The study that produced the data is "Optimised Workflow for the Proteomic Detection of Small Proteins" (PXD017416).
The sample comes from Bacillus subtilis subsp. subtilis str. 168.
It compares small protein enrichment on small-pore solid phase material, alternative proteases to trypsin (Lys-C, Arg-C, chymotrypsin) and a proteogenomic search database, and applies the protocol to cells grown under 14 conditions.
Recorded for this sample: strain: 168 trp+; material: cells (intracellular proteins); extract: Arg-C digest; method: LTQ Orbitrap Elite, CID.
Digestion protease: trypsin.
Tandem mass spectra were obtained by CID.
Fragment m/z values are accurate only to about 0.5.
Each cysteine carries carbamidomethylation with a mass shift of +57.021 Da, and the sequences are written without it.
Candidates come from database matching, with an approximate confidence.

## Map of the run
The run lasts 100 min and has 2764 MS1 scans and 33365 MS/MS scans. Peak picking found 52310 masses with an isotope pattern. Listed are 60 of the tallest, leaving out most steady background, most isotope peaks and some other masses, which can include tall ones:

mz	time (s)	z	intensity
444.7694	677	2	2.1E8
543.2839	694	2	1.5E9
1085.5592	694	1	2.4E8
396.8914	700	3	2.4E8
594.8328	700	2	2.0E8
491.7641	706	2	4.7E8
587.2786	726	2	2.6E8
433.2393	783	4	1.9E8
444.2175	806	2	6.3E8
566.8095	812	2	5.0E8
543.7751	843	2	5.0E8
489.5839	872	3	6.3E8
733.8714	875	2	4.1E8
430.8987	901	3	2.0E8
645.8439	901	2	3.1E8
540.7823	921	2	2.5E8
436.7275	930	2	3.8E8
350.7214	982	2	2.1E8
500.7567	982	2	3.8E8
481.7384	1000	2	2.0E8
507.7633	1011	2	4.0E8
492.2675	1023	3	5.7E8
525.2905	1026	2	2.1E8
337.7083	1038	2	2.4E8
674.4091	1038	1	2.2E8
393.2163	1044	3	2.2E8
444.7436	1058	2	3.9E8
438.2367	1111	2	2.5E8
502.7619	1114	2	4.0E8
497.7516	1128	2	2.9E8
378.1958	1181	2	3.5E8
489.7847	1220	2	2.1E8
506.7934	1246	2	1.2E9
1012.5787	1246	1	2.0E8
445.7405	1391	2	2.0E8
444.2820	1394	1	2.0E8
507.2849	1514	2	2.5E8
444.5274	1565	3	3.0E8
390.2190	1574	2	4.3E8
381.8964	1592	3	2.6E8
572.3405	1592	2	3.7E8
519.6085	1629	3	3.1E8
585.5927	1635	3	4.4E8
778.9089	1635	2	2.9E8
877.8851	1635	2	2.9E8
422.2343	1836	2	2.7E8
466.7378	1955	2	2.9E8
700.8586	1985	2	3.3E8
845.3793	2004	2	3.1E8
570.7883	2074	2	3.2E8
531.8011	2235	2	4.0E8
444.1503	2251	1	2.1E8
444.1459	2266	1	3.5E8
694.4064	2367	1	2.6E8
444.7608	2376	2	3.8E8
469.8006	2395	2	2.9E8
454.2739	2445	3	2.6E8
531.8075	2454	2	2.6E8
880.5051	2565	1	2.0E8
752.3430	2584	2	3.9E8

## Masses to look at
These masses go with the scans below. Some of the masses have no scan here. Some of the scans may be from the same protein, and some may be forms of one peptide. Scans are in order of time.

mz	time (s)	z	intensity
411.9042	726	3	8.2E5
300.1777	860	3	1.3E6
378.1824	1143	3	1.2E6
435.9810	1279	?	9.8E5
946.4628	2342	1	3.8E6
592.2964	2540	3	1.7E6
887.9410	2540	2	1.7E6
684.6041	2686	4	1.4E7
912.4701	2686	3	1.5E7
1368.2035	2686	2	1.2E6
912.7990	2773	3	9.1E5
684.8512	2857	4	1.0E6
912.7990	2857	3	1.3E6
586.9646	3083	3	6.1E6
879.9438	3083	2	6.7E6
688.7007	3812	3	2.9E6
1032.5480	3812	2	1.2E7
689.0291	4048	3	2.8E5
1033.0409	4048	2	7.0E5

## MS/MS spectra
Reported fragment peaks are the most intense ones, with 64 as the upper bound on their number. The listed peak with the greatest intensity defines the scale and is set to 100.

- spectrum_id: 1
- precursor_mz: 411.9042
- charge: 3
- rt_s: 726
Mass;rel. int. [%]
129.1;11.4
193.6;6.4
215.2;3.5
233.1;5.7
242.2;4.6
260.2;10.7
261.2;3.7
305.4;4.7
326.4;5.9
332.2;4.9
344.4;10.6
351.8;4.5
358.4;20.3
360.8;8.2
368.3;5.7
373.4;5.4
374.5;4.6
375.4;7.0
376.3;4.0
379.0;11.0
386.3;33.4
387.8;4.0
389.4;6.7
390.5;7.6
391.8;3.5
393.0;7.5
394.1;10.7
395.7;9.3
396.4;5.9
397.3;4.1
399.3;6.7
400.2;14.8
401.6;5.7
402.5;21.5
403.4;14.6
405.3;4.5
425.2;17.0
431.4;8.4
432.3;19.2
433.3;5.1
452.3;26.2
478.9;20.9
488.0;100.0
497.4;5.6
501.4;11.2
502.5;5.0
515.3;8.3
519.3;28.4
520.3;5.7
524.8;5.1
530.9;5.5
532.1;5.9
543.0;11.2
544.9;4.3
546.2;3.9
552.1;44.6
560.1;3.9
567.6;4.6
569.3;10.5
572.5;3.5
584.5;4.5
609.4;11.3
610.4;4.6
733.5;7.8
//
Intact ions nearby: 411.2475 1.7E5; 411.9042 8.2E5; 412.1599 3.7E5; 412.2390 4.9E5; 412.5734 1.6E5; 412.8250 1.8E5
Interpreted peaks: y3 +AER 375.4, y4 +G 432.3, y5 +S 519.3, y7 +TI 733.5, y8++ +K 431.4, y9++ +I 488.0, y10++ +K 552.1, b3 +MKI 373.4, b4 +K 501.4, y9-H2O++ 478.9, y10-H2O++ 543.0, b2 or y5++ 260.2, y4 M+1 433.3, b4 M+1 502.5, y5 M+1 520.3
Candidates:
#1 MKIKTISGAER: 99%
Protein: Histidinol dehydrogenase (hisD, O34651)

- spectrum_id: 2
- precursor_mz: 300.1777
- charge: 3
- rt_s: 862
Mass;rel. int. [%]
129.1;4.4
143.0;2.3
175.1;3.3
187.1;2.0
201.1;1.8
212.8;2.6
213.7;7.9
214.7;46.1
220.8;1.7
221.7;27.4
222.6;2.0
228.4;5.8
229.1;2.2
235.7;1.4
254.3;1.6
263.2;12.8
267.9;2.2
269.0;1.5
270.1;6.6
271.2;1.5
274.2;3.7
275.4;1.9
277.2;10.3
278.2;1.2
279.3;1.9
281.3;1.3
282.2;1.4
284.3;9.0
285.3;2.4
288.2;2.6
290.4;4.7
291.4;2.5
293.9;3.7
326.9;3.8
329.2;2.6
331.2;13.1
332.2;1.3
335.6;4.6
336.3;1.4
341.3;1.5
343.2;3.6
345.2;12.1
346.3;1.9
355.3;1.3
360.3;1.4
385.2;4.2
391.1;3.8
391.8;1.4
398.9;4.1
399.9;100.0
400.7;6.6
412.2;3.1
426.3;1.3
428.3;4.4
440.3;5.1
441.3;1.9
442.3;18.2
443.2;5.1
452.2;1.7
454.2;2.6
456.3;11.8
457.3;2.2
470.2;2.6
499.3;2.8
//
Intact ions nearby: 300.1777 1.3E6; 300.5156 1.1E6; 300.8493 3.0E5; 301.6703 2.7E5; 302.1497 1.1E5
Interpreted peaks: y1 +R 175.1, b3 +TLK 343.2, b4 +I 456.3, a2 187.1, b4 M+1 457.3
Candidates:
#1 TLKIMHR: 85%
#2 another sequence or form: 15%
Protein: LexA family transcriptional repressor (SC09_Contig26orf00017, A0A0D1IM81)

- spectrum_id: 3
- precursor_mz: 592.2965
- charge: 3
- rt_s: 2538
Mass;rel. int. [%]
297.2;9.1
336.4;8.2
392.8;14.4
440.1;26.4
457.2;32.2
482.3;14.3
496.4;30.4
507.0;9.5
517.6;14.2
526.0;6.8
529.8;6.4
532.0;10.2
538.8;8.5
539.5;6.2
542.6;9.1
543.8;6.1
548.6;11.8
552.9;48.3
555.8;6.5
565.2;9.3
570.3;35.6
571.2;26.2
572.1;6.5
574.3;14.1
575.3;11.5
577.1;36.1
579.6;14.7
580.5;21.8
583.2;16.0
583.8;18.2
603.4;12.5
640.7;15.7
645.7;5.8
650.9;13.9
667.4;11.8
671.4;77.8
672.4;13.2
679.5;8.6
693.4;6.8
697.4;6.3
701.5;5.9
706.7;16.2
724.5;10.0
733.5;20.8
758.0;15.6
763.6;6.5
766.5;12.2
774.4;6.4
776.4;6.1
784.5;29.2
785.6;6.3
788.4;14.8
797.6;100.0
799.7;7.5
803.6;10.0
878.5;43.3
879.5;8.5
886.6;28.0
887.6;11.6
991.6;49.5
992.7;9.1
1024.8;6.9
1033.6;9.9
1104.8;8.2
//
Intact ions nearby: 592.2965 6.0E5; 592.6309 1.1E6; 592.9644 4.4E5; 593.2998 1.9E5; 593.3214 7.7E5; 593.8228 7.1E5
Interpreted peaks: y3 +M[Oxidation]KY 457.2, y4 +L 570.3, y5 +T 671.4, y5++ 336.4, y6 +L 784.5, y6++ 392.8, y8++ +DI 507.0, y10++ +DY 645.7, b6 763.6, b7 +D 878.5, b8 +I 991.6, b8++ 496.4, b9 +L 1104.8, b9++ 552.9, b10++ +T 603.4, b12++ +LM[Oxidation] 733.5, b13++ +K 797.6, y6-H2O 766.5, y11-H2O++ 701.5, b11-H2O++ 650.9, b12-H2O++ 724.5, y5 M+1 672.4, y6 M+1 785.6, b7 M+1 879.5, b8 M+1 992.7
Candidates:
#1 NKLEDYDILTLM[Oxidation]KY: 99%
Protein: Adenine phosphoribosyltransferase (apt, O34443)

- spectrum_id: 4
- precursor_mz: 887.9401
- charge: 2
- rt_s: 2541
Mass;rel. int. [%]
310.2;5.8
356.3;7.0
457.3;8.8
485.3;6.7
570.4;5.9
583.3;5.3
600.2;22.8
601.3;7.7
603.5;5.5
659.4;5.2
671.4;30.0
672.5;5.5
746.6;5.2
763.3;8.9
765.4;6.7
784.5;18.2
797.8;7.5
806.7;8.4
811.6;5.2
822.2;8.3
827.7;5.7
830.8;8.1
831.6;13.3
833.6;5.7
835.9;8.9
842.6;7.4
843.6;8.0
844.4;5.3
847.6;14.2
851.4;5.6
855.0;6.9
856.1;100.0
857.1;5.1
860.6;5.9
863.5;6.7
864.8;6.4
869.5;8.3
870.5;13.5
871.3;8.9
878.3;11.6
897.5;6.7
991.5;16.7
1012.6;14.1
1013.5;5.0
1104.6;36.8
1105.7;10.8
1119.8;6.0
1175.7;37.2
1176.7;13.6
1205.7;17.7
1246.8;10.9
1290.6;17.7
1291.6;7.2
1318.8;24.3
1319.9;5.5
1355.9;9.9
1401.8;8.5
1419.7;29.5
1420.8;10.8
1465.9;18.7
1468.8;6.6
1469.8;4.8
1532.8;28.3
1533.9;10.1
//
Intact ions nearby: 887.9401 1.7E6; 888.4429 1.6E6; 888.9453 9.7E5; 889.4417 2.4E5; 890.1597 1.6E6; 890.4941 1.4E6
Same neutral mass as scan 3, at another charge and at about the same time. Recurring here: that scan's b6, b8, b9, b10++, y3, y4, y5 and y6.
Interpreted peaks: y2 +KY 310.2, y3 +M[Oxidation] 457.3, y4 +L 570.4, y5 +T 671.4, y6 +L 784.5, y7 +I 897.5, y8 +D 1012.6, y9 +Y 1175.7, y10 +D 1290.6, y11 +E 1419.7, y12 +L 1532.8, b3 +NKL 356.3, b4 +E 485.3, b5 +D 600.2, b6 +Y 763.3, b8 +DI 991.5, b9 +L 1104.6, b10 +T 1205.7, b10++ 603.5, b11 +L 1318.8, b12 +M[Oxidation] 1465.9, y11-H2O 1401.8, y13-H2O++ 822.2, b5-NH3 583.3, b5 M+1 601.3, y5 M+1 672.5, y8 M+1 1013.5, b9 M+1 1105.7, y9 M+1 1176.7, y10 M+1 1291.6, b11 M+1 1319.9, y11 M+1 1420.8, y12 M+1 1533.9
Candidates:
#1 NKLEDYDILTLM[Oxidation]KY: 99%
Protein: Adenine phosphoribosyltransferase (apt, O34443)

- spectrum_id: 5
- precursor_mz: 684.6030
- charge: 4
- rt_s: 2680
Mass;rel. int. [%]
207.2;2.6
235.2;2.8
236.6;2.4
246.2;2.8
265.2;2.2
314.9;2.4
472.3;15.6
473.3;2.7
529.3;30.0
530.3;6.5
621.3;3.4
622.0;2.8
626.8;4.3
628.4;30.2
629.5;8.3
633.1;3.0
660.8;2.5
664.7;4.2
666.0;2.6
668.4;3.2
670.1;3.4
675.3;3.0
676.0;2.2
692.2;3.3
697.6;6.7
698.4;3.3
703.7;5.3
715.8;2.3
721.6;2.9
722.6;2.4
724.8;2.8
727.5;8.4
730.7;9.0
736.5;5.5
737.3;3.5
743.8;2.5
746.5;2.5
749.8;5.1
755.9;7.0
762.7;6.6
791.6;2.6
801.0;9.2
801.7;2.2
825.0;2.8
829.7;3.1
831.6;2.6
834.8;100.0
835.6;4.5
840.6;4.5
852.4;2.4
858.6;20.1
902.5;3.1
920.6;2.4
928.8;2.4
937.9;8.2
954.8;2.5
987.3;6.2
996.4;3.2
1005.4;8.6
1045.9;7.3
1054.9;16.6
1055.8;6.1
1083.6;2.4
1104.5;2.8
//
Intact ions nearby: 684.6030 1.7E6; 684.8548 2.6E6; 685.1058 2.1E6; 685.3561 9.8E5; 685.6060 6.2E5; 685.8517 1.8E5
Interpreted peaks: y2 +AR 246.2, y4 +PE 472.3, y5 +G 529.3, y6 +V 628.4, y7 +V 727.5, y8 +L 840.6, y21+++ 801.0, y23+++ +AT 858.6, b2 +YA 235.2, b8 920.6, b9 +Y 1083.6, b17++ 1005.4, b18++ +V 1054.9, b6-NH3 675.3, b8-H2O 902.5, a2 207.2, b14++ or y22+++ 834.8, y4 M+1 473.3, y5 M+1 530.3, y6 M+1 629.5
Candidates:
#1 YATDQIVEYAKEKQIDLVVGPEAR: 99%
Protein: Adenine phosphoribosyltransferase (apt, O34443)

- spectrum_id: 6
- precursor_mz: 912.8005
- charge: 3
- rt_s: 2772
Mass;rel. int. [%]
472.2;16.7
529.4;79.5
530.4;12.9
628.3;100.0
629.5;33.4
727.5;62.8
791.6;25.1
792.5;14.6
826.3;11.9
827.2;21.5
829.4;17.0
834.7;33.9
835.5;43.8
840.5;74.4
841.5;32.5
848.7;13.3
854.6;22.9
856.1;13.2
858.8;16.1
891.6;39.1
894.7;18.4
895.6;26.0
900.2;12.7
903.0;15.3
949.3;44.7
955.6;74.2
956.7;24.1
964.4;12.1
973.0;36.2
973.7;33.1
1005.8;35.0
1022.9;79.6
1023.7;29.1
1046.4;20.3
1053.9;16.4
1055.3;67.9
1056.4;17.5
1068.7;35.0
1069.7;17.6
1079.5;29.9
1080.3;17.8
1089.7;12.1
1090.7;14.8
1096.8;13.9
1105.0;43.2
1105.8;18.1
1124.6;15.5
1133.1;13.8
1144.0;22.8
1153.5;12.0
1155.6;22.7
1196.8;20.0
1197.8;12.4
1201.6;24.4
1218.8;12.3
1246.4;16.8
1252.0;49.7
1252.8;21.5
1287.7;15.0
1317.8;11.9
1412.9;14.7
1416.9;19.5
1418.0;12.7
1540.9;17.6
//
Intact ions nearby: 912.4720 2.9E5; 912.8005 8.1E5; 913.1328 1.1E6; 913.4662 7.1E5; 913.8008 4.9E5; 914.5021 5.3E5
Against scan 5, this peptide measures about 1.00 Da heavier. Shared peaks include that scan's b17++, b18++, y4, y5, y6, y7, y8 and y23+++.
Interpreted peaks: y4 472.2, y5 +G 529.4, y6 +V 628.3, y7 +V 727.5, y8 +L 840.5, y9 +D 955.6, y10 +I 1068.7, y11 +Q 1196.8, y14++ +KEK 791.6, y15++ +A 827.2, y17++ +EY 973.0, y18++ +V 1022.9, y19++ +I 1079.5, y20++ +Q[Deamidated] 1144.0, y21++ +D 1201.6, y22++ +T 1252.0, y23+++ +A 858.8, b10 1155.6, b13 +KEK 1540.9, b15++ +QI 891.6, b16++ +D 949.3, b17++ +L 1005.8, b18++ +V 1055.3, b19++ +V 1105.0, b20++ +G 1133.1, b22++ +PE 1246.4, b14++ or y22+++ 834.7, y5 M+1 530.4, y6 M+1 629.5, y8 M+1 841.5, y9 M+1 956.7, y10 M+1 1069.7, y11 M+1 1197.8
Candidates:
#1 YATDQ[Deamidated]IVEYAKEKQIDLVVGPEAR: 80%
#2 another sequence or form: 20%
Protein: Adenine phosphoribosyltransferase (apt, O34443), if the peptide is right

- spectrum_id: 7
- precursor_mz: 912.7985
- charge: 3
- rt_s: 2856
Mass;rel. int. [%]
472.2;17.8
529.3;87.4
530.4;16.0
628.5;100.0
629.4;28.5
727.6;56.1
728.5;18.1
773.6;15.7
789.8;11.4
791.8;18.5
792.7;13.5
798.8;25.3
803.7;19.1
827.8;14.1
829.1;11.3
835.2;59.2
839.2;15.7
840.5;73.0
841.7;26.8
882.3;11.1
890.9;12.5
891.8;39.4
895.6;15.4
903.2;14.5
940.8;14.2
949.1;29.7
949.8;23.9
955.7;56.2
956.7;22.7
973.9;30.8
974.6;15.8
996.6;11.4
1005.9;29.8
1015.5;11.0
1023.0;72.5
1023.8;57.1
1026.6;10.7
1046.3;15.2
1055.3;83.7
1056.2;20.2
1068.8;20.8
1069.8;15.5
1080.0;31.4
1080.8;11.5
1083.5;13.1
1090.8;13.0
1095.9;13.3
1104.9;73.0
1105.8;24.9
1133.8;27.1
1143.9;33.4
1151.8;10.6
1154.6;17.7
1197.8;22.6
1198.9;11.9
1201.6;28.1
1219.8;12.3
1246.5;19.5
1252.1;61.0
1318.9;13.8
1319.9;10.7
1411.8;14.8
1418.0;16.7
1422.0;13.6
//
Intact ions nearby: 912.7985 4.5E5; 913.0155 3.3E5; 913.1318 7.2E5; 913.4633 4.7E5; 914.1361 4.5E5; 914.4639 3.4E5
Relative to scan 5, this peptide measures about 0.99 Da heavier. Recurring here: scan 5's b9, b18++, y4, y5, y6, y7 and y8.
Interpreted peaks: y4 472.2, y5 +G 529.3, y6 +V 628.5, y7 +V 727.6, y8 +L 840.5, y9 +D 955.7, y10 +I 1068.8, y11 +Q[Deamidated] 1197.8, y15++ 827.8, y17++ +EY 973.9, y18++ +V 1023.0, y19++ +I 1080.0, y20++ +Q 1143.9, y21++ +D 1201.6, y22++ +T 1252.1, b9 1083.5, b10 +A 1154.6, b12 +KE 1411.8, b14++ +KQ[Deamidated] 835.2, b15++ +I 891.8, b16++ +D 949.1, b17++ +L 1005.9, b18++ +V 1055.3, b19++ +V 1104.9, b22++ +GPE 1246.5, b18-H2O++ 1046.3, y5 M+1 530.4, y6 M+1 629.4, y7 M+1 728.5, y8 M+1 841.7, y9 M+1 956.7, y10 M+1 1069.8, y11 M+1 1198.9
Candidates:
#1 YATDQIVEYAKEKQ[Deamidated]IDLVVGPEAR: 95%
Protein: Adenine phosphoribosyltransferase (apt, O34443)

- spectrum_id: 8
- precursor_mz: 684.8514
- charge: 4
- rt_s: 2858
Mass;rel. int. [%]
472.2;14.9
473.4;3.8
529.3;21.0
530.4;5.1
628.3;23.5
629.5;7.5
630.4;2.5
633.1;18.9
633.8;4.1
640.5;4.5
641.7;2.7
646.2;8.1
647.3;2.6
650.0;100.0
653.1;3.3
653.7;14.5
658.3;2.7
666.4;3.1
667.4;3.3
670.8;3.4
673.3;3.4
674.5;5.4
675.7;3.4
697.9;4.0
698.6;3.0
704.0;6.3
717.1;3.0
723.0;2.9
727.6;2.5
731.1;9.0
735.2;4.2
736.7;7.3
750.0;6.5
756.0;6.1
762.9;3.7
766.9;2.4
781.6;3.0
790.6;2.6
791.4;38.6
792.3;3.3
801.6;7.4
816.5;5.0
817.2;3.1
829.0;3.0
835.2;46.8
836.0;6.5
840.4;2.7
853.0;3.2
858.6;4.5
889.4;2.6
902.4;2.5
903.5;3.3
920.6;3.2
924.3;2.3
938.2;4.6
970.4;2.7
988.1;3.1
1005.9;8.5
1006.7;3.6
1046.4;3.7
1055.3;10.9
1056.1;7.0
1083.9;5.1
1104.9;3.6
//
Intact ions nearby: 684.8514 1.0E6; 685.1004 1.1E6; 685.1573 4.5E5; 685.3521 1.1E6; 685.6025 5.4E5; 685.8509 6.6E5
Same neutral mass as scan 7, at another charge and at about the same time. The peaks in common include scan 7's b14++, b17++, b18++, y4, y5, y6 and y8.
Interpreted peaks: y4 472.2, y5 +G 529.3, y6 +V 628.3, y8 +LV 840.4, b7 791.4, b14++ 835.2, b17++ +IDL 1005.9, b18++ +V 1055.3, b8-H2O 902.4, b16+++ or b11-H2O++ 633.1, y4 M+1 473.4, y5 M+1 530.4, b7 M+1 792.3
Candidates:
#1 YATDQIVEYAKEKQ[Deamidated]IDLVVGPEAR: 65%
#2 YATDQIVEYAKEKQIDLVVGPEAR via the M+1 peak: 15%
#3 YATDQ[Deamidated]IVEYAKEKQIDLVVGPEAR: 10%
Protein: Adenine phosphoribosyltransferase (apt, O34443)

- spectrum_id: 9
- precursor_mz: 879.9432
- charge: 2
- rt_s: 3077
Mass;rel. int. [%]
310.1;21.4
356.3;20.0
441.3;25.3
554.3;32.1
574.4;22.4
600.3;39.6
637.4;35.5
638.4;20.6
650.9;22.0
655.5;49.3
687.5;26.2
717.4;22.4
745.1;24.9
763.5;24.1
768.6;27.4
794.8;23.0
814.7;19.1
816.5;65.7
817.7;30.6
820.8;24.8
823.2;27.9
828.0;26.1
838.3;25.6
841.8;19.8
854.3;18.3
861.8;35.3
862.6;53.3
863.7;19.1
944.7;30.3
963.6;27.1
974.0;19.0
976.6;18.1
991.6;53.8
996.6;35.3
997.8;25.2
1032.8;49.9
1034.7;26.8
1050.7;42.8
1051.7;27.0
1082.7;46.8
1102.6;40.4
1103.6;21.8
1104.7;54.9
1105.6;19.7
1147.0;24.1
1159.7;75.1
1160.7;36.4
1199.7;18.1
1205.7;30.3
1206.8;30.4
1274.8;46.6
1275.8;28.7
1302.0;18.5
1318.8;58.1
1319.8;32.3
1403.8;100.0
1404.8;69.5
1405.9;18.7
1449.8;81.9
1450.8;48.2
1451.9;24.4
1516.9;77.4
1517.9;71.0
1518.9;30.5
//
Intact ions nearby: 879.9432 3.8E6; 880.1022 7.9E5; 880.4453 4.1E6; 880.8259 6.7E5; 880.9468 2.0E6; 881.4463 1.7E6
Relative to scan 4, this peptide measures about 15.99 Da lighter. The peaks in common include that scan's b3, b5, b6, b8, b9, b10 and b11. Moved by the same mass: that scan's b12 to 1449.8, y3 to 441.3, y4 to 554.3, y5 to 655.5, y6 to 768.6.
Interpreted peaks: y3 +MKY 441.3, y4 +L 554.3, y5 +T 655.5, y6 +L 768.6, y8 +DI 996.6, y9 +Y 1159.7, y10 +D 1274.8, y11 +E 1403.8, y12 +L 1516.9, y13++ +K 823.2, b3 +NKL 356.3, b5 +ED 600.3, b6 +Y 763.5, b8 +DI 991.6, b9 +L 1104.7, b10 +T 1205.7, b11 +L 1318.8, b12 +M 1449.8, a8 963.6, y8 M+1 997.8, b9 M+1 1105.6, y9 M+1 1160.7, y10 M+1 1275.8, b11 M+1 1319.8, y11 M+1 1404.8, b12 M+1 1450.8, y12 M+1 1517.9
Candidates:
#1 NKLEDYDILTLMKY: 99%
Protein: Adenine phosphoribosyltransferase (apt, O34443)

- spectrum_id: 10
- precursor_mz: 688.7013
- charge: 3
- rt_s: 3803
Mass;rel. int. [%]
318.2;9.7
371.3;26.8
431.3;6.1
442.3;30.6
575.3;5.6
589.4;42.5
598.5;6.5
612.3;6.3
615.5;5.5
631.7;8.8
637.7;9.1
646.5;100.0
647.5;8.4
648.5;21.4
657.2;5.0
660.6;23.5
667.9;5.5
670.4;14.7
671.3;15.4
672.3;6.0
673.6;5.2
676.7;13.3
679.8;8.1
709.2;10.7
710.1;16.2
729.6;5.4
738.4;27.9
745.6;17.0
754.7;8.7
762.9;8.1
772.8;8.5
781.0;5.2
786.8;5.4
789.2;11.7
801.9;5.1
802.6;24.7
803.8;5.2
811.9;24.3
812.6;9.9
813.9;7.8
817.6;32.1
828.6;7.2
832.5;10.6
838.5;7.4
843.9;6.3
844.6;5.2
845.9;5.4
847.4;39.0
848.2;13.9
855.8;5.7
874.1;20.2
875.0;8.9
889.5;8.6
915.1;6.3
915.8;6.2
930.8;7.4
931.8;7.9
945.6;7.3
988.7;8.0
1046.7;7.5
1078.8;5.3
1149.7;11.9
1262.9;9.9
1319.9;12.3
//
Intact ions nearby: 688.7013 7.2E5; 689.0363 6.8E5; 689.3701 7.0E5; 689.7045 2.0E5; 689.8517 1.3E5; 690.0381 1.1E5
Interpreted peaks: y3 +PVR 371.3, y4 +A 442.3, y5 +F 589.4, y6 +G 646.5, y8 +GV 802.6, y14++ 709.2, y15++ +C 789.2, y16++ +G 817.6, y17++ +I 874.1, y18++ +I 930.8, b3 +GFI 318.2, b4 +I 431.3, b6 +GC 648.5, b8 +PV 844.6, b10 +AY 1078.8, b12 +AL 1262.9, b14++ +GV 710.1, b15++ +G 738.4, b16++ +F 811.9, b17++ +A 847.4, b19++ +PV 945.6, b15-H2O++ 729.6, y13++ or b13++ 660.6, y7 or b7 745.6, b11 or y11 1149.7, y13 or b13 1319.9, y6 M+1 647.5, y8 M+1 803.8
Candidates:
#1 GFIIGCPVAYALGVGFAPVR: 99%
Protein: Adenine phosphoribosyltransferase (apt, O34443)

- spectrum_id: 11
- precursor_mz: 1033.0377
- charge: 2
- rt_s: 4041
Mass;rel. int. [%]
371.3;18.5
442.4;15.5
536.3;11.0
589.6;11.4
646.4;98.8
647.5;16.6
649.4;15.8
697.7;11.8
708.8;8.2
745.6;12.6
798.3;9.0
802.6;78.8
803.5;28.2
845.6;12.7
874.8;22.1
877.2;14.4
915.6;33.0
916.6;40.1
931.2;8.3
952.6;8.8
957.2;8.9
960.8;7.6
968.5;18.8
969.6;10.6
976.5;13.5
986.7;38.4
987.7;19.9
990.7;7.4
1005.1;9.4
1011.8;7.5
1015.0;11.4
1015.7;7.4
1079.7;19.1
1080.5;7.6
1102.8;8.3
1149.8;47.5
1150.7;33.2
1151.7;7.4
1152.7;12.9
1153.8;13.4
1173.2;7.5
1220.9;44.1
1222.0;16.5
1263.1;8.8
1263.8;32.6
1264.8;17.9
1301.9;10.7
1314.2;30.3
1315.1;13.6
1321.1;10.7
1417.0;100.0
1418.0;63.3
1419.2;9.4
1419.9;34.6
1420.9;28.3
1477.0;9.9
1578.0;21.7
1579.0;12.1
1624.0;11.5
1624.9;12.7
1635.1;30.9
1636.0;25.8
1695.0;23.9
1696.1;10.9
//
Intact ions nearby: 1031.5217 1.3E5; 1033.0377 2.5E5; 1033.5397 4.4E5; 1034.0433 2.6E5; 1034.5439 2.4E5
Interpreted peaks: no assignments
Candidates: unidentified

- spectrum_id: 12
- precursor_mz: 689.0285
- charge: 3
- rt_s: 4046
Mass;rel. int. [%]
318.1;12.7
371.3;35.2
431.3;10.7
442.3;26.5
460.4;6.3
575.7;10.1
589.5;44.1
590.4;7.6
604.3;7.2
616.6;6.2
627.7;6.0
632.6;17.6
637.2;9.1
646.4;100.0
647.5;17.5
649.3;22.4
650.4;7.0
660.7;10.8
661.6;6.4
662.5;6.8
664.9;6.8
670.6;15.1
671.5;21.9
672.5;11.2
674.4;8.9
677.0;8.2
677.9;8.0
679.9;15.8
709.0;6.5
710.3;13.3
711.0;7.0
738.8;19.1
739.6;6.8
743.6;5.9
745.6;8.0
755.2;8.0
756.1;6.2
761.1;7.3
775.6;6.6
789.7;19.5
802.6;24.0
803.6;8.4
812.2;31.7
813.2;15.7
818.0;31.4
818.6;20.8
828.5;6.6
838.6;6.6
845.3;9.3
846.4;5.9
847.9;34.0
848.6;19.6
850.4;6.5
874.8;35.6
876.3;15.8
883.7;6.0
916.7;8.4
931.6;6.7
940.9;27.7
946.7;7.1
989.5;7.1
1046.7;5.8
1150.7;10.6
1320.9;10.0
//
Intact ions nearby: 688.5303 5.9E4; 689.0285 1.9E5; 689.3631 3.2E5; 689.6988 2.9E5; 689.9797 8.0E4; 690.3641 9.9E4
Interpreted peaks: no assignments
Candidates: unknown

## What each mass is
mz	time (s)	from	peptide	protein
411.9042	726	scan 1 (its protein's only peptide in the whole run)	MKIKTISGAER	hisD (rests on one peptide)
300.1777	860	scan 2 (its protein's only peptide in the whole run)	TLKIMHR	LexA family transcriptional repressor (A0A0D1IM81) (rests on one peptide)
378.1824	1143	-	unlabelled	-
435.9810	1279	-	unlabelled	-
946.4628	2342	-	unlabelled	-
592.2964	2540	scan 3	NKLEDYDILTLM[Oxidation]KY	apt
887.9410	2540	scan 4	NKLEDYDILTLM[Oxidation]KY	apt
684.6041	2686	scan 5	YATDQIVEYAKEKQIDLVVGPEAR	apt
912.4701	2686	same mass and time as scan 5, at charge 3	YATDQIVEYAKEKQIDLVVGPEAR	apt
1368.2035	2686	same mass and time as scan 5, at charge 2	YATDQIVEYAKEKQIDLVVGPEAR	apt
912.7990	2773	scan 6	YATDQ[Deamidated]IVEYAKEKQIDLVVGPEAR (uncertain)	apt, if the peptide is right
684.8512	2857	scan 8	YATDQIVEYAKEKQ[Deamidated]IDLVVGPEAR (modification uncertain)	apt
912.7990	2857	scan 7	YATDQIVEYAKEKQ[Deamidated]IDLVVGPEAR	apt
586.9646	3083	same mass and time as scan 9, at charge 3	NKLEDYDILTLMKY	apt
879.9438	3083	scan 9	NKLEDYDILTLMKY	apt
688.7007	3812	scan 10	GFIIGCPVAYALGVGFAPVR	apt
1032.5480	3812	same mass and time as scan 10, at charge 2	GFIIGCPVAYALGVGFAPVR	apt
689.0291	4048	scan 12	unlabelled	-
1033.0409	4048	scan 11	unlabelled	-

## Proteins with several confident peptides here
- Scans 3, 4, 5, 7, 8, 9 and 10: 3 peptides of Adenine phosphoribosyltransferase (apt, O34443). These scans cover residues 35-78 and 157-170 of its 170 residues. Scan 6 may belong here too.